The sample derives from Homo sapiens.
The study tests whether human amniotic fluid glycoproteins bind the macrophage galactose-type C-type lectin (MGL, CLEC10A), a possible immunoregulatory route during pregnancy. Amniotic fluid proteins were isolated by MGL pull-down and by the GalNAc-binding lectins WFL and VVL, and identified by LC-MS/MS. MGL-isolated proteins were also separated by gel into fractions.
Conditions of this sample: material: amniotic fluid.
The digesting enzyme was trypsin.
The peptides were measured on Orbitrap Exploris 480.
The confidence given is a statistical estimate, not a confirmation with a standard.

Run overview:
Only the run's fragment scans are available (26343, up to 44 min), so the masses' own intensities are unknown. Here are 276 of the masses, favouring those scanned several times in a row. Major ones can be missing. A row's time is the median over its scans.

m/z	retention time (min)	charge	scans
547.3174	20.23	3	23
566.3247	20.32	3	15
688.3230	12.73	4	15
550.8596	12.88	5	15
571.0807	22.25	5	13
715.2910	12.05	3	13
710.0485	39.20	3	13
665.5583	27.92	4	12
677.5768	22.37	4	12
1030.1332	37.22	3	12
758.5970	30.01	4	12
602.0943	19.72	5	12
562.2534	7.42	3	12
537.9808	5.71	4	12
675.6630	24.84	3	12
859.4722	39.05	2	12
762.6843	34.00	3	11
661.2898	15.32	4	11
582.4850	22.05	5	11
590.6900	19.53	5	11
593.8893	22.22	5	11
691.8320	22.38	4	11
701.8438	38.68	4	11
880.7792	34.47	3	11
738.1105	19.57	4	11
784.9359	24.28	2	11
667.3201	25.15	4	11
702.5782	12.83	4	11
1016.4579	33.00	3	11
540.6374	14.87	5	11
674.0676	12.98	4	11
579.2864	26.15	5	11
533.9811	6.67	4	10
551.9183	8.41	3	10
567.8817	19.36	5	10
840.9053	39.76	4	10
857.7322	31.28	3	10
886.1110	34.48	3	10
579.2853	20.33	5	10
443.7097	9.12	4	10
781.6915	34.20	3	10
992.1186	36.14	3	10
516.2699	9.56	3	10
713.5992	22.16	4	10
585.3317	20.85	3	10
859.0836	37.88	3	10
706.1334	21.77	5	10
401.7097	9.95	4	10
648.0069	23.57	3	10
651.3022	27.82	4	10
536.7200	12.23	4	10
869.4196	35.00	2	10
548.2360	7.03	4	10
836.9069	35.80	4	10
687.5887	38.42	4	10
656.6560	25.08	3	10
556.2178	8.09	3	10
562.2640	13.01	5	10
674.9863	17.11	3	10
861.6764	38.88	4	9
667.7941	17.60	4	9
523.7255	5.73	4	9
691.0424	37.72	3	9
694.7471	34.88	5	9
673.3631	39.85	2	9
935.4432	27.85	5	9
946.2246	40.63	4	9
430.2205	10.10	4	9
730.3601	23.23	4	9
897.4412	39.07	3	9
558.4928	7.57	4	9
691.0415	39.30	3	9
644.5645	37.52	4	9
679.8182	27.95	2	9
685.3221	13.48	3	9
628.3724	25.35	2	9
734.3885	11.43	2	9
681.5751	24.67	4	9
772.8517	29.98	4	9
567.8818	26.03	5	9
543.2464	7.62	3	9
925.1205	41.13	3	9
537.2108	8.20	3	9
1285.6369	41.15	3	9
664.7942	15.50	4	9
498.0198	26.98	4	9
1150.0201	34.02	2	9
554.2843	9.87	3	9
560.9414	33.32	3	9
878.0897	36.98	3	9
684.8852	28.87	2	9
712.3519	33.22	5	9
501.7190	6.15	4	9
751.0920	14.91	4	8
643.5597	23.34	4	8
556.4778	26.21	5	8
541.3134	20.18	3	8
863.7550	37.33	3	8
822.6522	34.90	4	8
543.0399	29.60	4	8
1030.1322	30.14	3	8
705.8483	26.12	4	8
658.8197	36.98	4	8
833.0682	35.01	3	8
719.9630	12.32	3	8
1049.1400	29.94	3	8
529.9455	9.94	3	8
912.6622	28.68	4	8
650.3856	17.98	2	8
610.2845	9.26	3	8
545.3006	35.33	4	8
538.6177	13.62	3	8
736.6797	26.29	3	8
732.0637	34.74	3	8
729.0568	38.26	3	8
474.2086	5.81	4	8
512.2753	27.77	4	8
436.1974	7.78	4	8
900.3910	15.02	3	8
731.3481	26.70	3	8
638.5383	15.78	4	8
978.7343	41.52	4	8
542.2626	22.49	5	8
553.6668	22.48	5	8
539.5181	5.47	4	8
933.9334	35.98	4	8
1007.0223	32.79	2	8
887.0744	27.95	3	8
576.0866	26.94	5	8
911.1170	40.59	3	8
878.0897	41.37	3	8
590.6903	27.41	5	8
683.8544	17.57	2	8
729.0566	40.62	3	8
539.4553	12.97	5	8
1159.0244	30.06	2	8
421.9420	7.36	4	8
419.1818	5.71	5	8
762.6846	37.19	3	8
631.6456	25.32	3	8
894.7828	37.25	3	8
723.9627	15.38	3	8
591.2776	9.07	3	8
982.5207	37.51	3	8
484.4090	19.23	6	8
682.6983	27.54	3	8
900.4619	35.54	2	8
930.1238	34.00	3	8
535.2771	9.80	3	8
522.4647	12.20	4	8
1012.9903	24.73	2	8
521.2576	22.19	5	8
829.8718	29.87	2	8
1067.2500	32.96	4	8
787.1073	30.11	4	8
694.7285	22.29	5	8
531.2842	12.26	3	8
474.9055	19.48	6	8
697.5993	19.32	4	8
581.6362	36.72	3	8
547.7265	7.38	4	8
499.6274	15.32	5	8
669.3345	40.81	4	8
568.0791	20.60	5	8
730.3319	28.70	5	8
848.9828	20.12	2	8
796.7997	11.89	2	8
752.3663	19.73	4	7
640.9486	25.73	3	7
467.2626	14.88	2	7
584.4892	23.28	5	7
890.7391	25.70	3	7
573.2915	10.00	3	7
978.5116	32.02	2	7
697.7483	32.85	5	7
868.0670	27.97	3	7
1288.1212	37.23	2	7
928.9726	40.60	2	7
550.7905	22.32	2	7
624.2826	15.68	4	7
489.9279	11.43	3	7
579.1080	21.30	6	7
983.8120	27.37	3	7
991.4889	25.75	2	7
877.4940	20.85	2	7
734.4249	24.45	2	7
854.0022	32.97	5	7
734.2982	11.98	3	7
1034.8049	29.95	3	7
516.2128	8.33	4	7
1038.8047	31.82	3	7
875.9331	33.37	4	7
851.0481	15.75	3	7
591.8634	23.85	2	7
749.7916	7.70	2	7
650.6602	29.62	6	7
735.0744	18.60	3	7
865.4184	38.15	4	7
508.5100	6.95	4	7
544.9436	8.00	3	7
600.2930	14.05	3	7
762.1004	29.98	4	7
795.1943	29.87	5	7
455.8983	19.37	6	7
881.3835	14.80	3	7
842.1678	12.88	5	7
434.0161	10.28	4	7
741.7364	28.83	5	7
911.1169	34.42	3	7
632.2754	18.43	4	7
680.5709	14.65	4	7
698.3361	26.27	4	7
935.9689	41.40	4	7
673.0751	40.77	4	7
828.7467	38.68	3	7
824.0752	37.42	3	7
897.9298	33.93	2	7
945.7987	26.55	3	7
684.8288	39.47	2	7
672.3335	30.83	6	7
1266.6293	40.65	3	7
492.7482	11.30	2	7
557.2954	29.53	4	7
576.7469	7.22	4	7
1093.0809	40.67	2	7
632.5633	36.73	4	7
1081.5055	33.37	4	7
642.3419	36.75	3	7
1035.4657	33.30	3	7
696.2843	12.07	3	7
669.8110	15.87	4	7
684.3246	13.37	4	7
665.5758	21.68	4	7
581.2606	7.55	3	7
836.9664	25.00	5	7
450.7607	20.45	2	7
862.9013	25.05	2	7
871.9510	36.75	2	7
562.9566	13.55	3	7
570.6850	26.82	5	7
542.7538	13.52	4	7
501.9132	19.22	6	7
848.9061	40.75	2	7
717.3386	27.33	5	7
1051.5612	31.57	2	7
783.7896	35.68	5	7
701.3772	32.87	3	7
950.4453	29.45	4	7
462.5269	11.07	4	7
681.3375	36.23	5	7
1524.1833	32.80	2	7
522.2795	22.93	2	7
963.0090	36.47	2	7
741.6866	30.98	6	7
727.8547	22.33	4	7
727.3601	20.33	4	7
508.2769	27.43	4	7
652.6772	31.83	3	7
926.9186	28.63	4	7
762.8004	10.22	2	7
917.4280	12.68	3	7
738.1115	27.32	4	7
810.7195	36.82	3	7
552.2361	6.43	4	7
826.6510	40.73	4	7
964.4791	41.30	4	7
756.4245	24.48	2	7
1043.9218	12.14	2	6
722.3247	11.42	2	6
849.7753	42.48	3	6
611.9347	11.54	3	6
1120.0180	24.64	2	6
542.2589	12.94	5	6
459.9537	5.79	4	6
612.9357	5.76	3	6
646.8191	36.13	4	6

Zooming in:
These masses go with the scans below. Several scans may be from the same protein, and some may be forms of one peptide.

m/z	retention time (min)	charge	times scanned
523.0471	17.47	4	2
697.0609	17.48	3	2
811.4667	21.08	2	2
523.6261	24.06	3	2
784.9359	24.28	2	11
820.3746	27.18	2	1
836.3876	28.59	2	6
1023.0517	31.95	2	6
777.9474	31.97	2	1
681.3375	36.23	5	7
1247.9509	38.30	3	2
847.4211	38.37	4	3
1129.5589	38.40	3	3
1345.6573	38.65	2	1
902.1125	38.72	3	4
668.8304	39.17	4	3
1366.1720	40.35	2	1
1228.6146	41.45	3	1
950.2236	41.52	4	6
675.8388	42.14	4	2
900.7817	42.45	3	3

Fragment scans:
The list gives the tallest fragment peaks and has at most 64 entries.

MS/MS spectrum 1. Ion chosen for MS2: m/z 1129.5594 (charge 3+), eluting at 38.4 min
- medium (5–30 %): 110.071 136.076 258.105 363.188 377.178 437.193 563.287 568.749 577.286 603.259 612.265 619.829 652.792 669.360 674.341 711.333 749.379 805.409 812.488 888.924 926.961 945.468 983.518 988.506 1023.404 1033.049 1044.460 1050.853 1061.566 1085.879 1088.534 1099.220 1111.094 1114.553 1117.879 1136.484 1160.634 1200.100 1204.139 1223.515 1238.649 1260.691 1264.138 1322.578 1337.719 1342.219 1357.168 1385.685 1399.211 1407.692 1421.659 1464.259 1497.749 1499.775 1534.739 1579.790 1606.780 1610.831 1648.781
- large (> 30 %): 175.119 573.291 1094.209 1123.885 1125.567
Leading candidate: RMPC[+57.0215]AEDYLSVVLNQLC[+57.0215]VLHEK[+57.0215]TPVSDR
P(correct): 0.55
Other candidates: RMPC[+57.0215]AEDYLSVVLNQLC[+57.0215]VLHE[+57.0215]KTPVSDR 0.15; none of these 0.30
Too few site-determining ions to place the modification firmly.
Protein: Albumin (ALB, P02768), if the peptide is right
Fragment annotation under the best match: 175.12 -> y1, 377.18 -> y3, 674.34 -> y6, 988.51 -> y8, 1125.57 -> y9, 563.29 -> y9++, 1238.65 -> y10, 619.83 -> y10++, 1337.72 -> y11, 669.36 -> y11++, 1497.75 -> y12, 749.38 -> y12++, 1610.83 -> y13, 983.52 -> y16++, 1033.05 -> y17++, 1023.40 -> b8, 1136.48 -> b9, 568.75 -> b9++, 1223.52 -> b10, 612.27 -> b10++, 1322.58 -> b11, 1421.66 -> b12, 711.33 -> b12++, 1534.74 -> b13, 1648.78 -> b14, 888.92 -> b15++, 945.47 -> b16++, 1357.17 -> b22++, 1407.69 -> b23++, 1606.78 -> b27++, 603.26 -> b10-H2O++, 652.79 -> b11-H2O++, 1123.89 -> prec-NH3+++, 110.07 -> Imm-H, 136.08 -> Imm-Y

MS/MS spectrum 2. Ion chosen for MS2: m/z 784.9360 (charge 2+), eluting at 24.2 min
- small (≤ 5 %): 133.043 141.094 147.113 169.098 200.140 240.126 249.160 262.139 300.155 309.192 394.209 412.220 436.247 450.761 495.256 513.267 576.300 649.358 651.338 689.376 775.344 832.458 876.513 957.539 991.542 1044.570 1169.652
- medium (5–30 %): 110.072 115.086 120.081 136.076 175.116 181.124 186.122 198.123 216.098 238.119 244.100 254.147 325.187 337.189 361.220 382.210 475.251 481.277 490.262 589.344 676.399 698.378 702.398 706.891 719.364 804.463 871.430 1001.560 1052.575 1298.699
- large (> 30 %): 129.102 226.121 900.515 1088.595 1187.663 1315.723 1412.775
Leading candidate: [+57.0215]-VPQVSTPTLVEVSR
P(correct): 0.85
Other candidates: none of these 0.15
Protein: Albumin (ALB, P02768)
Fragment annotation: 361.22 -> y3, 490.26 -> y4, 900.52 -> y8, 450.76 -> y8++, 1001.56 -> y9, 1088.60 -> y10, 1187.66 -> y11, 1315.72 -> y12, 1412.78 -> y13, 706.89 -> y13++, 254.15 -> b2, 382.21 -> b3, 481.28 -> b4, 1169.65 -> y11-H2O, 1298.70 -> y12-NH3, 649.36 -> y12-H2O++, 698.38 -> y13-NH3++, 129.10 -> a1, 300.16 -> int(TPT), 325.19 -> int(PQV), 412.22 -> int(PQVS), 513.27 -> int(PQVST)

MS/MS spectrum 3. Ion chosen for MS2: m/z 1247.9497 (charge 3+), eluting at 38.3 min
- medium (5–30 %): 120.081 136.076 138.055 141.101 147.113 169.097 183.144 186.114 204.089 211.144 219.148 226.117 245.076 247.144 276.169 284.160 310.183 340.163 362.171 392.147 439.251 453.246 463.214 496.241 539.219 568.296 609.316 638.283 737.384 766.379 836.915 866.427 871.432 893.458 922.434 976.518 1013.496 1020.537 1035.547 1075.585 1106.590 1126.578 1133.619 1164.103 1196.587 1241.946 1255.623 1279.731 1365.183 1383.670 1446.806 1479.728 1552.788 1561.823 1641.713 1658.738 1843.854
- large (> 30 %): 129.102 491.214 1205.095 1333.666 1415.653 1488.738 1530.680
Leading candidate: VFDEFKPLVEEPQNLIK[+58.0055]QNC[+57.0215]ELFEQLGEYK
P(correct): 0.70
Other candidates: none of these 0.30
Protein: Albumin (ALB, P02768), if the peptide is right
Fragment annotation: 147.11 -> y1, 496.24 -> y4, 737.38 -> y6, 866.43 -> y7, 1013.50 -> y8, 1126.58 -> y9, 1255.62 -> y10, 1415.65 -> y11, 1843.85 -> y14, 922.43 -> y14++, 1205.10 -> y19++, 1383.67 -> y22++, 1488.74 -> y24++, 1552.79 -> y25++, 247.14 -> b2, 362.17 -> b3, 491.21 -> b4, 638.28 -> b5, 766.38 -> b6, 976.52 -> b8, 1075.59 -> b9, 1333.67 -> b11, 836.92 -> b14++, 893.46 -> b15++, 1164.10 -> b19++, 1365.18 -> b22++, 129.10 -> y1-H2O, 1196.59 -> y19-NH3++, 1479.73 -> y24-H2O++, 219.15 -> a2, 1241.95 -> prec-H2O+++, 211.14 -> int(PL), 226.12 -> int(PQ), 245.08 -> int(DE), 276.17 -> int(FK), 340.16 -> int(PQN), 392.15 -> int(FDE), 453.25 -> int(PQNL), 568.30 -> int(PLVEE), 120.08 -> Imm-F, 136.08 -> Imm-Y

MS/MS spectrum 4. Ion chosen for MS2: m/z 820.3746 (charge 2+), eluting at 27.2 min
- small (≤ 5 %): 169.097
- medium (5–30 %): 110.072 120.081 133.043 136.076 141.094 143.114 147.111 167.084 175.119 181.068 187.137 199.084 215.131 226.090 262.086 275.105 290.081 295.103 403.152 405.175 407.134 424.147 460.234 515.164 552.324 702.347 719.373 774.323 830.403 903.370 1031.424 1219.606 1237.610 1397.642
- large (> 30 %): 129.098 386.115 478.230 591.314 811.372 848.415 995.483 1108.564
Leading candidate: QNC[+57.0215]ELFEQLGE[-18.0106]YK
P(correct): 0.85
Other candidates: none of these 0.15
Protein: Albumin (ALB, P02768)
Fragment annotation: 147.11 -> y1, 478.23 -> y4, 591.31 -> y5, 719.37 -> y6, 848.42 -> y7, 995.48 -> y8, 1108.56 -> y9, 1237.61 -> y10, 1397.64 -> y11, 702.35 -> y6-NH3, 830.40 -> y7-H2O, 1219.61 -> y10-H2O, 386.12 -> b3-NH3, 774.32 -> b6-H2O, 903.37 -> b7-H2O, 1031.42 -> b8-H2O, 811.37 -> prec-H2O++, 262.09 -> int(C[+57.0215]E-CO), 275.11 -> int(E[-18.0106]Y), 290.08 -> int(C[+57.0215]E), 405.18 -> int(FEQ), 120.08 -> Imm-F, 133.04 -> Imm-C(cam), 136.08 -> Imm-Y

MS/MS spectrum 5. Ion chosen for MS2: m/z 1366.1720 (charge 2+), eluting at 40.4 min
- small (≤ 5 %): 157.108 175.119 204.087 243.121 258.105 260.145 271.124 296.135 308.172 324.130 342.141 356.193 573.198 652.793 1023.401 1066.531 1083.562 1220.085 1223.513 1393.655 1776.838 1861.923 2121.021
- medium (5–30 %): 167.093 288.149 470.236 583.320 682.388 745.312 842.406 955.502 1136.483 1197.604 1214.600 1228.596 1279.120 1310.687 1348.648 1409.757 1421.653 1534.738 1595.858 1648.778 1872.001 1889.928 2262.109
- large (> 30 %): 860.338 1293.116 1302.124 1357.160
Leading candidate: RMPC[+57.0215]AEDYLSVVLNQLC[+57.0215]VLH[+57.0215]EK
P(correct): 0.70
Other candidates: none of these 0.30
Protein: Albumin (ALB, P02768), if the peptide is right
Fragment annotation: 470.24 -> y3, 583.32 -> y4, 682.39 -> y5, 955.50 -> y7, 1083.56 -> y8, 1197.60 -> y9, 1310.69 -> y10, 1409.76 -> y11, 1595.86 -> y13, 1872.00 -> y15, 288.15 -> b2, 745.31 -> b6, 860.34 -> b7, 1023.40 -> b8, 1136.48 -> b9, 1223.51 -> b10, 1421.65 -> b12, 1534.74 -> b13, 1648.78 -> b14, 1776.84 -> b15, 1889.93 -> b16, 2262.11 -> b19, 1228.60 -> b20++, 1293.12 -> b21++, 1066.53 -> y8-NH3, 1279.12 -> y21-H2O++, 271.12 -> b2-NH3, 652.79 -> b11-H2O++, 1220.09 -> b20-NH3++, 1393.66 -> a12, 1861.92 -> a16, 1357.16 -> prec-H2O++, 296.14 -> int(H[+57.0215]E-CO), 308.17 -> int(LH[+57.0215]), 324.13 -> int(H[+57.0215]E), 356.19 -> int(LNQ), 573.20 -> int(PC[+57.0215]AED)

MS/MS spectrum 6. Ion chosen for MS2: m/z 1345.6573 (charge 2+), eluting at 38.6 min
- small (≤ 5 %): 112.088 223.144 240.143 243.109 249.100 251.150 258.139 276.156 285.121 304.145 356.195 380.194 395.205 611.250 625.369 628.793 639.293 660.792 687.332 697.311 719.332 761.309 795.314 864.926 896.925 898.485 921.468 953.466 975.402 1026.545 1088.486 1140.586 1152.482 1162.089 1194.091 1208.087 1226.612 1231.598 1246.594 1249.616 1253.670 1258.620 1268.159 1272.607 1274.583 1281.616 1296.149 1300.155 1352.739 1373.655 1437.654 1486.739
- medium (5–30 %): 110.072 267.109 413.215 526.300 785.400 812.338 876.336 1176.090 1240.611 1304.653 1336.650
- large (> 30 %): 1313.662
Leading candidate: RM[+15.9949]PC[+57.0215]AEDYLSVVLNQLC[+57.0215]VLHEK
P(correct): 0.99
Other candidates: none close
Protein: Albumin (ALB, P02768)
Fragment annotation: 276.16 -> y2, 413.22 -> y3, 526.30 -> y4, 625.37 -> y5, 785.40 -> y6, 898.49 -> y7, 1026.55 -> y8, 1140.59 -> y9, 1253.67 -> y10, 1352.74 -> y11, 1194.09 -> y20++, 304.15 -> b2, 761.31 -> b6, 876.34 -> b7, 1152.48 -> b9, 1437.65 -> b12, 719.33 -> b12++, 896.93 -> b15++, 953.47 -> b16++, 1208.09 -> b20++, 1272.61 -> b21++, 395.21 -> y3-H2O, 697.31 -> b6-CH4SO, 812.34 -> b7-CH4SO, 975.40 -> b8-CH4SO, 1088.49 -> b9-CH4SO, 1274.58 -> b11-CH4SO, 660.79 -> b11-H2O++, 1373.66 -> b12-CH4SO, 1486.74 -> b13-CH4SO, 1313.66 -> prec-CH4SO++, 1336.65 -> prec-H2O++, 356.20 -> int(LNQ), 380.19 -> int(LHE), 110.07 -> Imm-H, 112.09 -> Imm-R-NH3

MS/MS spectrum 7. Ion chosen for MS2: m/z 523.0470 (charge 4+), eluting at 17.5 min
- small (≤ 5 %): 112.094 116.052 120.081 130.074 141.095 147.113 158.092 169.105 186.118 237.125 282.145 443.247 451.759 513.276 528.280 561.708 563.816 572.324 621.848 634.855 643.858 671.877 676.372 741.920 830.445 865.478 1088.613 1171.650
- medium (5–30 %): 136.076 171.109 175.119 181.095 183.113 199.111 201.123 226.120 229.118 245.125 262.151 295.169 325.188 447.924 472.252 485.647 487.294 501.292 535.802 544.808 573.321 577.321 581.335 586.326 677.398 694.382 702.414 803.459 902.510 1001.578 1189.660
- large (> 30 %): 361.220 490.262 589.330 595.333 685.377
Leading candidate: [+57.0215]-YTKKVPQVSTPTLVEVSR
P(correct): 0.45
Other candidates: YTKK[+57.0215]VPQVSTPTLVEVSR 0.15; YTK[+57.0215]KVPQVSTPTLVEVSR 0.15; none of these 0.25
Too few site-determining ions to place the modification firmly.
Protein: Albumin (ALB, P02768), if the peptide is right
Fragment annotation under the best match: 175.12 -> y1, 262.15 -> y2, 361.22 -> y3, 490.26 -> y4, 589.33 -> y5, 295.17 -> y5++, 702.41 -> y6, 803.46 -> y7, 677.40 -> b5, 902.51 -> b7, 451.76 -> b7++, 1001.58 -> b8, 501.29 -> b8++, 1088.61 -> b9, 544.81 -> b9++, 1189.66 -> b10, 595.33 -> b10++, 643.86 -> b11++, 694.38 -> b12++, 158.09 -> y1-NH3, 245.13 -> y2-NH3, 472.25 -> y4-H2O, 237.13 -> y4-NH3++, 443.25 -> b7-NH3++, 535.80 -> b9-H2O++, 1171.65 -> b10-H2O, 586.33 -> b10-H2O++, 634.86 -> b11-H2O++, 741.92 -> b13-H2O++, 201.12 -> int(VE-CO), 226.12 -> int(PQ), 229.12 -> int(VE), 325.19 -> int(VPQ), 136.08 -> Imm-Y

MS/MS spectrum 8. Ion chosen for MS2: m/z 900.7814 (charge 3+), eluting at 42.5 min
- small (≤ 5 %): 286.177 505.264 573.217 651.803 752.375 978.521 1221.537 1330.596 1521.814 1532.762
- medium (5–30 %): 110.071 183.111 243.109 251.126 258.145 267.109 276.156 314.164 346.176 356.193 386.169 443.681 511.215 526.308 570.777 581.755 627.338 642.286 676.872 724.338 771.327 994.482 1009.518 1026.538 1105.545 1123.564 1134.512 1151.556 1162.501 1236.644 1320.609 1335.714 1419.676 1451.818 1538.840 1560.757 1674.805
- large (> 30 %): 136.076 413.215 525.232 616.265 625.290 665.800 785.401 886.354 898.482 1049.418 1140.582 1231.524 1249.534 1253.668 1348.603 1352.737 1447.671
Compared with scan 6, this peptide measures about 10.02 Da heavier. The peaks in common include that scan's y2, y3, y6, y7, y8, y9, y10 and y11. Shifted by that mass: scan 6's b2 to 314.16, b6 to 771.33, b7 to 886.35, b9 to 1162.50, b12 to 1447.67.
Leading candidate: [+26.0157]-RMPC[+57.0215]AEDYLSVVLNQLC[+57.0215]VLHEK
P(correct): 0.65
Other candidates: none of these 0.35
Protein: Albumin (ALB, P02768), if the peptide is right
Fragment annotation: 276.16 -> y2, 413.22 -> y3, 785.40 -> y6, 898.48 -> y7, 1026.54 -> y8, 1140.58 -> y9, 1253.67 -> y10, 627.34 -> y10++, 1352.74 -> y11, 676.87 -> y11++, 1538.84 -> y13, 314.16 -> b2, 642.29 -> b5, 771.33 -> b6, 386.17 -> b6++, 886.35 -> b7, 443.68 -> b7++, 1049.42 -> b8, 1162.50 -> b9, 581.76 -> b9++, 1249.53 -> b10, 1348.60 -> b11, 1447.67 -> b12, 724.34 -> b12++, 1560.76 -> b13, 1674.81 -> b14, 258.15 -> y2-H2O, 1009.52 -> y8-NH3, 505.26 -> y8-NH3++, 1123.56 -> y9-NH3, 1236.64 -> y10-NH3, 1335.71 -> y11-NH3, 1521.81 -> y13-NH3, 1231.52 -> b10-H2O, 616.27 -> b10-H2O++, 1330.60 -> b11-H2O, 665.80 -> b11-H2O++, 1134.51 -> a9, 1221.54 -> a10, 1320.61 -> a11, 1419.68 -> a12, 1532.76 -> a13, 243.11 -> int(NQ), 267.11 -> int(HE), 286.18 -> int(SVV), 356.19 -> int(LNQ), 110.07 -> Imm-H, 136.08 -> Imm-Y

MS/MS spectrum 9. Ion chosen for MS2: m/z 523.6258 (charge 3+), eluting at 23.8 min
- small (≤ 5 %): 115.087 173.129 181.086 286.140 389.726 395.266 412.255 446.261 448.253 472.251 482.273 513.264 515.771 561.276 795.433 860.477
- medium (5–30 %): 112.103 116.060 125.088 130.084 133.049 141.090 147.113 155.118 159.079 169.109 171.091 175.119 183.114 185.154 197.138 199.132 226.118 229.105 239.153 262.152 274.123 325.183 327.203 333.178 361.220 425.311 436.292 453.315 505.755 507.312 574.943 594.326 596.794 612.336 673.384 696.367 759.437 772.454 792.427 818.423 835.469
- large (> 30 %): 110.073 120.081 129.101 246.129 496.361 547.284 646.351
Leading candidate: VPQVSTPTLVE[+57.0215]VSR
P(correct): 0.90
Other candidates: none close
Protein: Albumin (ALB, P02768)
Fragment annotation: 175.12 -> y1, 262.15 -> y2, 361.22 -> y3, 547.28 -> y4, 646.35 -> y5, 759.44 -> y6, 860.48 -> y7, 612.34 -> b6, 594.33 -> b6-H2O, 792.43 -> b8-H2O

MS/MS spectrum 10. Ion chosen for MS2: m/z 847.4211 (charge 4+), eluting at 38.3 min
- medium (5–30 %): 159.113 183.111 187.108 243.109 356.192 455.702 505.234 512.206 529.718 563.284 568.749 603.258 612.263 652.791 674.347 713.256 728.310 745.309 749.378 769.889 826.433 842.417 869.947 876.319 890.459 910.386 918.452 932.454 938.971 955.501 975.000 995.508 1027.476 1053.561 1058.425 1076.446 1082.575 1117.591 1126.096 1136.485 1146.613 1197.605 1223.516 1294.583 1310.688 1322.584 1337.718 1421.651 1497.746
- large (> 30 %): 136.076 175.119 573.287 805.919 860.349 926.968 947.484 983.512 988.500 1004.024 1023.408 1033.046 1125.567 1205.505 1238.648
Leading candidate: RMPC[+57.0215]AEDYLSVVLNQLC[+57.0215]VLHEK[+57.0215]TPVSDR
P(correct): 0.55
Other candidates: RMPC[+57.0215]AEDYLSVVLNQLC[+57.0215]VLHE[+57.0215]KTPVSDR 0.15; none of these 0.30
Too few site-determining ions to place the modification firmly.
Protein: Albumin (ALB, P02768), if the peptide is right
Fragment annotation under the best match: 175.12 -> y1, 674.35 -> y6, 988.50 -> y8, 1125.57 -> y9, 563.28 -> y9++, 1238.65 -> y10, 1337.72 -> y11, 1497.75 -> y12, 749.38 -> y12++, 805.92 -> y13++, 869.95 -> y14++, 926.97 -> y15++, 983.51 -> y16++, 1033.05 -> y17++, 1082.58 -> y18++, 1126.10 -> y19++, 745.31 -> b6, 1023.41 -> b8, 512.21 -> b8++, 1136.49 -> b9, 568.75 -> b9++, 1223.52 -> b10, 612.26 -> b10++, 1322.58 -> b11, 1421.65 -> b12, 918.45 -> y15-NH3++, 975.00 -> y16-NH3++, 1117.59 -> y19-NH3++, 1205.51 -> b10-H2O, 603.26 -> b10-H2O++, 652.79 -> b11-H2O++, 1294.58 -> a11, 159.11 -> int(SV-CO), 187.11 -> int(SV), 243.11 -> int(NQ), 356.19 -> int(LNQ), 136.08 -> Imm-Y

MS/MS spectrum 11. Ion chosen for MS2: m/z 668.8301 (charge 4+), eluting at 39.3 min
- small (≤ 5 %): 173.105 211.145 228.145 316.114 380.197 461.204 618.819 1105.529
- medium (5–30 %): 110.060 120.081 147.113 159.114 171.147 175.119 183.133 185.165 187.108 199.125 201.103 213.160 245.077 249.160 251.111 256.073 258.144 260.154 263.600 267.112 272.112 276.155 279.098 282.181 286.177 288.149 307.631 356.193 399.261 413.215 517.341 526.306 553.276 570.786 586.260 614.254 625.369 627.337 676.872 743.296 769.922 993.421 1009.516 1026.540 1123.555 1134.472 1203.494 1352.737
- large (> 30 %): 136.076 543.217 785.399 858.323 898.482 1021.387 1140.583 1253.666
Leading candidate: unidentified

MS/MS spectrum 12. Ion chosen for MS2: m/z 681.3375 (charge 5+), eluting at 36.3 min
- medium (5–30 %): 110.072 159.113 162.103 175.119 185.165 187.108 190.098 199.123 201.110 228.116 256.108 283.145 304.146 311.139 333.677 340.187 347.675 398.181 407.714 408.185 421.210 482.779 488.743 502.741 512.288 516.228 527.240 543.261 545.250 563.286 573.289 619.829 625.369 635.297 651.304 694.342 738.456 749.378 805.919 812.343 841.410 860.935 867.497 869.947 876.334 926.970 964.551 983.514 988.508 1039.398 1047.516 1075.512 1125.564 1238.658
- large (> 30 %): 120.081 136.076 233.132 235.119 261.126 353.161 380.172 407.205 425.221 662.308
Leading candidate: RM[+15.9949]PC[+57.0215]AEDYLSVVLNQLC[+57.0215]VLHEK[+57.0215]TPVSDR
P(correct): 0.30
Other candidates: RM[+15.9949]PC[+57.0215]AEDYLSVVLNQLC[+57.0215]VLHE[+57.0215]KTPVSDR 0.10; none of these 0.60
Too few site-determining ions to place the modification firmly.
Protein: Albumin (ALB, P02768), if the peptide is right
Fragment annotation under the best match: 175.12 -> y1, 988.51 -> y8, 1125.56 -> y9, 563.29 -> y9++, 1238.66 -> y10, 619.83 -> y10++, 749.38 -> y12++, 805.92 -> y13++, 869.95 -> y14++, 926.97 -> y15++, 983.51 -> y16++, 304.15 -> b2, 876.33 -> b7, 1039.40 -> b8, 110.07 -> Imm-H, 136.08 -> Imm-Y

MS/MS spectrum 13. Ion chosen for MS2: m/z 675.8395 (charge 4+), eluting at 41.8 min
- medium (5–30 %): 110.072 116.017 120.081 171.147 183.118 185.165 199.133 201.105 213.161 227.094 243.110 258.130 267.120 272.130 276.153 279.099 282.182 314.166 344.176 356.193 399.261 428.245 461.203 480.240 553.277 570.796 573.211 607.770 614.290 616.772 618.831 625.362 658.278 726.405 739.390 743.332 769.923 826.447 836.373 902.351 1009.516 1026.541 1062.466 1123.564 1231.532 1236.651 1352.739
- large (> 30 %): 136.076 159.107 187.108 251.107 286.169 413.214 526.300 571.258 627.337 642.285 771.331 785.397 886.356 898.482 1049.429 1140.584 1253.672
Relative to scan 6, the neutral mass is about 10.03 Da heavier. Recurring here: scan 6's y4, y5, y6, y7, y8, y9, y10 and y11. Shifted by that mass: scan 6's b2 to 314.17, b6 to 771.33, b7 to 886.36.
Leading candidate: [+26.0157]-RMPC[+57.0215]AEDYLSVVLNQLC[+57.0215]VLHEK
P(correct): 0.80
Other candidates: none of these 0.20
Protein: Albumin (ALB, P02768), if the peptide is right
Fragment annotation: 276.15 -> y2, 413.21 -> y3, 526.30 -> y4, 625.36 -> y5, 785.40 -> y6, 898.48 -> y7, 1026.54 -> y8, 1140.58 -> y9, 570.80 -> y9++, 1253.67 -> y10, 627.34 -> y10++, 1352.74 -> y11, 726.41 -> y12++, 769.92 -> y13++, 314.17 -> b2, 642.29 -> b5, 771.33 -> b6, 886.36 -> b7, 1049.43 -> b8, 1009.52 -> y8-NH3, 1123.56 -> y9-NH3, 1236.65 -> y10-NH3, 1231.53 -> b10-H2O, 286.17 -> a2, 614.29 -> a5, 743.33 -> a6, 185.17 -> int(VL-CO), 187.11 -> int(SV), 213.16 -> int(VL), 243.11 -> int(NQ), 279.10 -> int(DY), 356.19 -> int(LNQ), 399.26 -> int(LSVV), 110.07 -> Imm-H, 136.08 -> Imm-Y

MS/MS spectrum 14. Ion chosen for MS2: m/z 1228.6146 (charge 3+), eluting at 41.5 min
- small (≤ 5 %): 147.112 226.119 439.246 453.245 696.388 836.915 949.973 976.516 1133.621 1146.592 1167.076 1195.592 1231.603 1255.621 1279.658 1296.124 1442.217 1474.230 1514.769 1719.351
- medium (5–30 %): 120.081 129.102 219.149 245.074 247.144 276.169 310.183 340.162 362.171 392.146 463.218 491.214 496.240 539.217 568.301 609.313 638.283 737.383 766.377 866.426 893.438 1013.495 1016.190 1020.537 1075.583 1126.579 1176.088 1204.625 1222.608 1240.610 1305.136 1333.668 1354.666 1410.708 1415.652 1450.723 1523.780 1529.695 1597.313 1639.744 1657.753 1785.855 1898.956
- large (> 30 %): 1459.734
Leading candidate: VFDEFKPLVEEPQNLIKQNC[+57.0215]ELFEQLGEYK
P(correct): 0.99
Other candidates: none close
Protein: Albumin (ALB, P02768)
Fragment annotation: 147.11 -> y1, 496.24 -> y4, 737.38 -> y6, 866.43 -> y7, 1013.50 -> y8, 1126.58 -> y9, 1255.62 -> y10, 1415.65 -> y11, 1529.70 -> y12, 1657.75 -> y13, 1785.86 -> y14, 949.97 -> y15++, 1176.09 -> y19++, 1240.61 -> y20++, 1305.14 -> y21++, 1354.67 -> y22++, 1459.73 -> y24++, 1523.78 -> y25++, 1597.31 -> y26++, 1719.35 -> y28++, 1195.59 -> y29+++, 247.14 -> b2, 362.17 -> b3, 491.21 -> b4, 638.28 -> b5, 766.38 -> b6, 976.52 -> b8, 1075.58 -> b9, 1204.63 -> b10, 1333.67 -> b11, 836.92 -> b14++, 1474.23 -> b24++, 129.10 -> y1-H2O, 1639.74 -> y13-H2O, 1167.08 -> y19-H2O++, 1231.60 -> y20-H2O++, 1296.12 -> y21-H2O++, 1450.72 -> y24-H2O++, 1514.77 -> y25-H2O++, 219.15 -> a2, 463.22 -> a4, 1222.61 -> prec-H2O+++, 226.12 -> int(PQ), 276.17 -> int(FK), 340.16 -> int(PQN), 392.15 -> int(FDE), 453.25 -> int(PQNL), 539.22 -> int(FDEF), 568.30 -> int(PLVEE), 120.08 -> Imm-F

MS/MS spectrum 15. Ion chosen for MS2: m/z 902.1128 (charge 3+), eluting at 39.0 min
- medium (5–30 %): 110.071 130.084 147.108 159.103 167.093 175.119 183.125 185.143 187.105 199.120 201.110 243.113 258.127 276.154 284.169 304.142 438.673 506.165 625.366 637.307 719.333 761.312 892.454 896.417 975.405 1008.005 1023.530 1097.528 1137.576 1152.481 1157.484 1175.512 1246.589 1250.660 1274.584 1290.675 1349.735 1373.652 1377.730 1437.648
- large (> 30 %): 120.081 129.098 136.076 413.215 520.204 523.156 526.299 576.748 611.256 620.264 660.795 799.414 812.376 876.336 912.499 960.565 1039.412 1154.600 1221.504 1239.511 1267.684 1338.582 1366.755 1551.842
Against scan 6, this peptide measures about 14.02 Da heavier. Recurring here: that scan's b7, b9, b12, b12++, y2, y3, y4 and y5. Shifted by that mass: scan 6's y6 to 799.41, y7 to 912.50, y9 to 1154.60, y10 to 1267.68, y11 to 1366.76.
Leading candidate: RM[+15.9949]PC[+57.0215]AEDYLSVVLNQLC[+71.0371]VLHEK
P(correct): 0.90
Other candidates: none close
Protein: Albumin (ALB, P02768)
Fragment annotation: 276.15 -> y2, 413.22 -> y3, 526.30 -> y4, 625.37 -> y5, 799.41 -> y6, 912.50 -> y7, 1154.60 -> y9, 1267.68 -> y10, 1366.76 -> y11, 304.14 -> b2, 761.31 -> b6, 876.34 -> b7, 438.67 -> b7++, 1039.41 -> b8, 520.20 -> b8++, 1152.48 -> b9, 576.75 -> b9++, 1239.51 -> b10, 620.26 -> b10++, 1338.58 -> b11, 1437.65 -> b12, 719.33 -> b12++, 130.08 -> y1-NH3, 1023.53 -> y8-NH3, 1137.58 -> y9-NH3, 1250.66 -> y10-NH3, 1349.74 -> y11-NH3, 975.41 -> b8-CH4SO, 1175.51 -> b10-CH4SO, 1221.50 -> b10-H2O, 611.26 -> b10-H2O++, 1274.58 -> b11-CH4SO, 660.80 -> b11-H2O++, 1373.65 -> b12-CH4SO, 110.07 -> Imm-H, 136.08 -> Imm-Y

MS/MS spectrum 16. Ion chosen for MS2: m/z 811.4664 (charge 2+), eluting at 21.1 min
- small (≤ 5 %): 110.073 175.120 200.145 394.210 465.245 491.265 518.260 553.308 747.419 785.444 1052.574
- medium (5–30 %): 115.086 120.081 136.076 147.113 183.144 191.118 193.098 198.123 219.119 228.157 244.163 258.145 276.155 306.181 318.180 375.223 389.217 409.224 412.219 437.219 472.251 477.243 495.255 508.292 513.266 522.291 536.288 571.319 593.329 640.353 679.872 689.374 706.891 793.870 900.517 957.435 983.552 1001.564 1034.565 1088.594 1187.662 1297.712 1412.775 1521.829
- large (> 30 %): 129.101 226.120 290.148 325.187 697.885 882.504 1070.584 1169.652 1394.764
Leading candidate: unassigned

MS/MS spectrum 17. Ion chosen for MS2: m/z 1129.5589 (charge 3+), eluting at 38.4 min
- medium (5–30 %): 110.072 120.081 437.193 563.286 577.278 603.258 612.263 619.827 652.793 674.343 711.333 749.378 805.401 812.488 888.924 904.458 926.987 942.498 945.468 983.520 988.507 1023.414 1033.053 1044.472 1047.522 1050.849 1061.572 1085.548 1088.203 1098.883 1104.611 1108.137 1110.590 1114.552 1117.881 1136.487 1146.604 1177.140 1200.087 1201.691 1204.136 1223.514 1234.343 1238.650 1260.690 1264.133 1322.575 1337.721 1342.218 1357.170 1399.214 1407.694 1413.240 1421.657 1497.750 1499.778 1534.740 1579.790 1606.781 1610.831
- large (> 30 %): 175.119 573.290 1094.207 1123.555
Leading candidate: RMPC[+57.0215]AEDYLSVVLNQLC[+57.0215]VLHEK[+57.0215]TPVSDR
P(correct): 0.60
Other candidates: RMPC[+57.0215]AEDYLSVVLNQLC[+57.0215]VLHE[+57.0215]KTPVSDR 0.15; none of these 0.25
Too few site-determining ions to place the modification firmly.
Protein: Albumin (ALB, P02768), if the peptide is right
Fragment annotation under the best match: 175.12 -> y1, 674.34 -> y6, 988.51 -> y8, 563.29 -> y9++, 1238.65 -> y10, 619.83 -> y10++, 1337.72 -> y11, 1497.75 -> y12, 749.38 -> y12++, 1610.83 -> y13, 983.52 -> y16++, 1033.05 -> y17++, 1136.49 -> b9, 1223.51 -> b10, 612.26 -> b10++, 1421.66 -> b12, 711.33 -> b12++, 1534.74 -> b13, 888.92 -> b15++, 945.47 -> b16++, 1200.09 -> b20++, 1357.17 -> b22++, 1407.69 -> b23++, 1606.78 -> b27++, 603.26 -> b10-H2O++, 652.79 -> b11-H2O++, 1123.56 -> prec-H2O+++, 110.07 -> Imm-H

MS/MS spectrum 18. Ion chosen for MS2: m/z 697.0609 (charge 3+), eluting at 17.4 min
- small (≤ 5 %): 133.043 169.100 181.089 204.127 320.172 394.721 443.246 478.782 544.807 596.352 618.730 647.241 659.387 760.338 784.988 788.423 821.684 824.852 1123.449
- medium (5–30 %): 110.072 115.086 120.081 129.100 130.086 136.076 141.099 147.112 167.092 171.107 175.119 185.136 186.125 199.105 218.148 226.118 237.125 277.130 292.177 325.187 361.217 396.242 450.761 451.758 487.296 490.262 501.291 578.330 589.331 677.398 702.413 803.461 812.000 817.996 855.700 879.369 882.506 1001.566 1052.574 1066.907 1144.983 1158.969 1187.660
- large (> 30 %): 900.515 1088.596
Leading candidate: [+57.0215]-YTKKVPQVSTPTLVEVSR
P(correct): 0.50
Other candidates: YTK[+57.0215]KVPQVSTPTLVEVSR 0.10; YTKK[+57.0215]VPQVSTPTLVEVSR 0.10; none of these 0.30
Too few site-determining ions to place the modification firmly.
Protein: Albumin (ALB, P02768), if the peptide is right
Fragment annotation under the best match: 175.12 -> y1, 361.22 -> y3, 490.26 -> y4, 589.33 -> y5, 702.41 -> y6, 803.46 -> y7, 900.52 -> y8, 450.76 -> y8++, 1187.66 -> y11, 578.33 -> b4, 677.40 -> b5, 451.76 -> b7++, 501.29 -> b8++, 544.81 -> b9++, 882.51 -> y8-H2O, 659.39 -> b5-H2O, 443.25 -> b7-NH3++, 226.12 -> int(PQ), 325.19 -> int(VPQ), 136.08 -> Imm-Y

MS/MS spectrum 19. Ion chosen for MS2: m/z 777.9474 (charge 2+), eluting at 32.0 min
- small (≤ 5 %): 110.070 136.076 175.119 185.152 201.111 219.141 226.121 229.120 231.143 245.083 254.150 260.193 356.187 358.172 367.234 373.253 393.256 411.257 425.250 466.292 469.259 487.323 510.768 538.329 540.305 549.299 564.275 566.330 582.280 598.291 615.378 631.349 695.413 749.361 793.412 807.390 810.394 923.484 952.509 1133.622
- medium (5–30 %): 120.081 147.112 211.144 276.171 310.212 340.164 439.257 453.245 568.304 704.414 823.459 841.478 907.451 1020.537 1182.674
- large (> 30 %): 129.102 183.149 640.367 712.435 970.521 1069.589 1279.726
Leading candidate: FKPLVEEPQNLIK
P(correct): 0.99
Other candidates: none close
Protein: Albumin (ALB, P02768)
Fragment annotation: 147.11 -> y1, 487.32 -> y4, 615.38 -> y5, 712.44 -> y6, 841.48 -> y7, 970.52 -> y8, 1069.59 -> y9, 1182.67 -> y10, 1279.73 -> y11, 640.37 -> y11++, 704.41 -> y12++, 276.17 -> b2, 129.10 -> y1-H2O, 695.41 -> y6-NH3, 823.46 -> y7-H2O, 952.51 -> y8-H2O, 923.48 -> b8-NH3, 183.15 -> int(PL-CO), 211.14 -> int(PL), 226.12 -> int(PQ), 229.12 -> int(VE), 310.21 -> int(PLV), 340.16 -> int(PQN), 439.26 -> int(PLVE), 453.25 -> int(PQNL), 566.33 -> int(PQNLI), 120.08 -> Imm-F

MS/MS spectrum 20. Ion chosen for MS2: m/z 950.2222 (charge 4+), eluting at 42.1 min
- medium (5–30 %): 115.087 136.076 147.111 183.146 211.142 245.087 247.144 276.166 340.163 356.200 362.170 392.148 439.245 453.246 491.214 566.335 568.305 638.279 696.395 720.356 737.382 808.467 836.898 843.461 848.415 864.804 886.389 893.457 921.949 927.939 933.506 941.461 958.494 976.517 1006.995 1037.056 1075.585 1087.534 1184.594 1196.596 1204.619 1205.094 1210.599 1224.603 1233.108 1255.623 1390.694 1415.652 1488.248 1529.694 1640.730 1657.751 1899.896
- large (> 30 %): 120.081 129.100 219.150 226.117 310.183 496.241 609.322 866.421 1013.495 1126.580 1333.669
Against scan 14, this peptide measures about 114.04 Da heavier. Shared peaks include scan 14's y6, y7, y8, y9, y10, y11, y12 and y13. Moved by the same mass, divided by the ion's charge: scan 14's y14 to 1899.90, y15++ to 1007.00, y19++ to 1233.11.
Leading candidate: VFDEFKPLVEEPQNLIK[+114.0317]QNC[+57.0215]ELFEQLGEYK
P(correct): 0.90
Other candidates: none close
Protein: Albumin (ALB, P02768)
Fragment annotation: 147.11 -> y1, 496.24 -> y4, 609.32 -> y5, 737.38 -> y6, 866.42 -> y7, 1013.50 -> y8, 1126.58 -> y9, 1255.62 -> y10, 1415.65 -> y11, 1529.69 -> y12, 1657.75 -> y13, 1899.90 -> y14, 1007.00 -> y15++, 1184.59 -> y18++, 1233.11 -> y19++, 941.46 -> y22+++, 247.14 -> b2, 362.17 -> b3, 491.21 -> b4, 638.28 -> b5, 976.52 -> b8, 1075.59 -> b9, 1204.62 -> b10, 1333.67 -> b11, 893.46 -> b15++, 848.42 -> b20+++, 720.36 -> y6-NH3, 1640.73 -> y13-NH3, 1224.60 -> y19-NH3++, 958.49 -> b8-H2O, 219.15 -> a2, 211.14 -> int(PL), 226.12 -> int(PQ), 340.16 -> int(PQN), 392.15 -> int(FDE), 453.25 -> int(PQNL), 120.08 -> Imm-F, 136.08 -> Imm-Y

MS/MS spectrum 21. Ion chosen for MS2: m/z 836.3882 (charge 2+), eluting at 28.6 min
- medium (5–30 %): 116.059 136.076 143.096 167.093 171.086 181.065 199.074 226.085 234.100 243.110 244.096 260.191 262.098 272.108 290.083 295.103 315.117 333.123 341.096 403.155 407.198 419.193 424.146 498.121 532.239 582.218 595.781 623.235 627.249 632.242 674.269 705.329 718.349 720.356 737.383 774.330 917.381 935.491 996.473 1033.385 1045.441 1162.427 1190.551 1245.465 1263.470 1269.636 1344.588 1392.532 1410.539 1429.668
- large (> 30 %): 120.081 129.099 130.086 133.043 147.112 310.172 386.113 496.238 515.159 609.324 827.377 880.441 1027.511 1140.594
Against scan 4, this peptide measures about 32.03 Da heavier. The peaks in common include that scan's y1. Shifted by that mass: that scan's y7 to 880.44, y8 to 1027.51, y9 to 1140.59, y10 to 1269.64, y11 to 1429.67.
Leading candidate: QNC[+57.0215]ELFE[+14.0157]QLGEYK
P(correct): 0.90
Other candidates: none close
Protein: Albumin (ALB, P02768)
Fragment annotation: 147.11 -> y1, 496.24 -> y4, 609.32 -> y5, 737.38 -> y6, 880.44 -> y7, 1027.51 -> y8, 1140.59 -> y9, 1269.64 -> y10, 1429.67 -> y11, 243.11 -> b2, 130.09 -> y1-NH3, 720.36 -> y6-NH3, 226.09 -> b2-NH3, 386.11 -> b3-NH3, 515.16 -> b4-NH3, 774.33 -> b6-H2O, 917.38 -> b7-H2O, 1045.44 -> b8-H2O, 1344.59 -> b11-H2O, 827.38 -> prec-H2O++, 290.08 -> int(C[+57.0215]E), 419.19 -> int(FE[+14.0157]Q), 120.08 -> Imm-F, 133.04 -> Imm-C(cam), 136.08 -> Imm-Y

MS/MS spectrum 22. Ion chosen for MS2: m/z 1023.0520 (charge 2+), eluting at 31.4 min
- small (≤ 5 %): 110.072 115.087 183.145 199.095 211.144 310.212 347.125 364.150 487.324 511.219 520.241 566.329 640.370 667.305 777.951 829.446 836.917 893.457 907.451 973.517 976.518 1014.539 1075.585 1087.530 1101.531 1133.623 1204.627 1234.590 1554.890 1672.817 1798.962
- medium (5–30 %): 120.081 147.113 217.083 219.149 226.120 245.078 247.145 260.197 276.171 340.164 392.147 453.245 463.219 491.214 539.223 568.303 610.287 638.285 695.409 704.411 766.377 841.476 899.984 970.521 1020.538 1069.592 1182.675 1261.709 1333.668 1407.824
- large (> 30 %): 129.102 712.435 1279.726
Compared with scan 19, the neutral mass is about 490.21 Da heavier. Recurring here: that scan's y6, y7, y8, y9, y10, y11, y11++ and y12++. Moved by the same mass: that scan's b2 to 766.38 (b6 here).
Leading candidate: VFDEFKPLVEEPQNLIK
P(correct): 0.99
Other candidates: none close
Protein: Albumin (ALB, P02768)
Fragment annotation: 147.11 -> y1, 260.20 -> y2, 487.32 -> y4, 712.44 -> y6, 841.48 -> y7, 970.52 -> y8, 1069.59 -> y9, 1182.68 -> y10, 1279.73 -> y11, 640.37 -> y11++, 1407.82 -> y12, 704.41 -> y12++, 1554.89 -> y13, 777.95 -> y13++, 1798.96 -> y15, 899.98 -> y15++, 973.52 -> y16++, 247.15 -> b2, 491.21 -> b4, 638.29 -> b5, 766.38 -> b6, 976.52 -> b8, 1075.59 -> b9, 1204.63 -> b10, 1333.67 -> b11, 1672.82 -> b14, 836.92 -> b14++, 893.46 -> b15++, 129.10 -> y1-H2O, 695.41 -> y6-NH3, 1261.71 -> y11-H2O, 219.15 -> a2, 463.22 -> a4, 610.29 -> a5, 1014.54 -> prec-NH3++, 211.14 -> int(PL), 217.08 -> int(DE-CO), 226.12 -> int(PQ), 245.08 -> int(DE), 276.17 -> int(FK), 310.21 -> int(PLV), 340.16 -> int(PQN), 392.15 -> int(FDE), 453.25 -> int(PQNL), 520.24 -> int(DEFK), 566.33 -> int(PQNLI), 568.30 -> int(PLVEE), 120.08 -> Imm-F

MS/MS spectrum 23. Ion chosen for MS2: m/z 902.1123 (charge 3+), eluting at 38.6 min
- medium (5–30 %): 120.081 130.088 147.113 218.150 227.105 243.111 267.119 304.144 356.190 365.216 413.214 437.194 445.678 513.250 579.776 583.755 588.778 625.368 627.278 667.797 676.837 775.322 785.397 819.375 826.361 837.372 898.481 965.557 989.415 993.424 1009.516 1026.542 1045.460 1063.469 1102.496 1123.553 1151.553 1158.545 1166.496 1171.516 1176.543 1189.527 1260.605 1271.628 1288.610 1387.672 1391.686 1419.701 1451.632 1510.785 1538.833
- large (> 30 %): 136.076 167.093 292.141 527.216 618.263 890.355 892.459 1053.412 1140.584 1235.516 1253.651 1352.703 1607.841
Same precursor as scan 15 and at about the same time. A modification may sit on another residue here, which would move the fragments between the two sites. The peaks in common include scan 15's b2, y3 and y5.
Leading candidate: RM[+15.9949]PC[+71.0371]AEDYLSVVLNQLC[+57.0215]VLHEK
P(correct): 0.70
Other candidates: none of these 0.30
Protein: Albumin (ALB, P02768), if the peptide is right
Fragment annotation: 147.11 -> y1, 413.21 -> y3, 625.37 -> y5, 785.40 -> y6, 898.48 -> y7, 1026.54 -> y8, 1140.58 -> y9, 1538.83 -> y13, 304.14 -> b2, 775.32 -> b6, 890.36 -> b7, 445.68 -> b7++, 1053.41 -> b8, 1166.50 -> b9, 583.76 -> b9++, 130.09 -> y1-NH3, 1009.52 -> y8-NH3, 1123.55 -> y9-NH3, 989.42 -> b8-CH4SO, 1102.50 -> b9-CH4SO, 1189.53 -> b10-CH4SO, 1235.52 -> b10-H2O, 618.26 -> b10-H2O++, 667.80 -> b11-H2O++, 1387.67 -> b12-CH4SO, 243.11 -> int(NQ), 356.19 -> int(LNQ), 136.08 -> Imm-Y

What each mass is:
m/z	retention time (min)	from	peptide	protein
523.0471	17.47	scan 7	[+57.0215]-YTKKVPQVSTPTLVEVSR (only a guess)	ALB, if the peptide is right
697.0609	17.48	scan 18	[+57.0215]-YTKKVPQVSTPTLVEVSR (only a guess)	ALB, if the peptide is right
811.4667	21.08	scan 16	not assigned	-
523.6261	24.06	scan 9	VPQVSTPTLVE[+57.0215]VSR	ALB
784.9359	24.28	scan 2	[+57.0215]-VPQVSTPTLVEVSR	ALB
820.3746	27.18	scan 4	QNC[+57.0215]ELFEQLGE[-18.0106]YK	ALB
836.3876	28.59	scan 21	QNC[+57.0215]ELFE[+14.0157]QLGEYK	ALB
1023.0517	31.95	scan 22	VFDEFKPLVEEPQNLIK	ALB
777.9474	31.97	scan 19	FKPLVEEPQNLIK	ALB
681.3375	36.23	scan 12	RM[+15.9949]PC[+57.0215]AEDYLSVVLNQLC[+57.0215]VLHEK[+57.0215]TPVSDR (only a guess)	ALB, if the peptide is right
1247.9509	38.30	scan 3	VFDEFKPLVEEPQNLIK[+58.0055]QNC[+57.0215]ELFEQLGEYK (uncertain)	ALB, if the peptide is right
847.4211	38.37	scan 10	RMPC[+57.0215]AEDYLSVVLNQLC[+57.0215]VLHEK[+57.0215]TPVSDR (uncertain)	ALB, if the peptide is right
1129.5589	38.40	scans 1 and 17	RMPC[+57.0215]AEDYLSVVLNQLC[+57.0215]VLHEK[+57.0215]TPVSDR (uncertain)	ALB, if the peptide is right
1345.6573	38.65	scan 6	RM[+15.9949]PC[+57.0215]AEDYLSVVLNQLC[+57.0215]VLHEK	ALB
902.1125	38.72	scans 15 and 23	RM[+15.9949]PC[+57.0215]AEDYLSVVLNQLC[+71.0371]VLHEK	ALB
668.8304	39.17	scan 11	not assigned	-
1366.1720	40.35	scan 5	RMPC[+57.0215]AEDYLSVVLNQLC[+57.0215]VLH[+57.0215]EK (uncertain)	ALB, if the peptide is right
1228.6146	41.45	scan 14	VFDEFKPLVEEPQNLIKQNC[+57.0215]ELFEQLGEYK	ALB
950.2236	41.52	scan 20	VFDEFKPLVEEPQNLIK[+114.0317]QNC[+57.0215]ELFEQLGEYK	ALB
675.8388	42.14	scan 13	[+26.0157]-RMPC[+57.0215]AEDYLSVVLNQLC[+57.0215]VLHEK (uncertain)	ALB, if the peptide is right
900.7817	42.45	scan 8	[+26.0157]-RMPC[+57.0215]AEDYLSVVLNQLC[+57.0215]VLHEK (uncertain)	ALB, if the peptide is right

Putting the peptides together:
- Scans 2, 4, 6, 9, 14, 15, 19, 20, 21 and 22: 6 peptides of Albumin (ALB, P02768). These scans cover residues 397-426, 439-452 and 469-490 of its 609 residues. Scans 1, 3, 5, 7, 8, 10, 12, 13, 17, 18 and 23 may belong here too.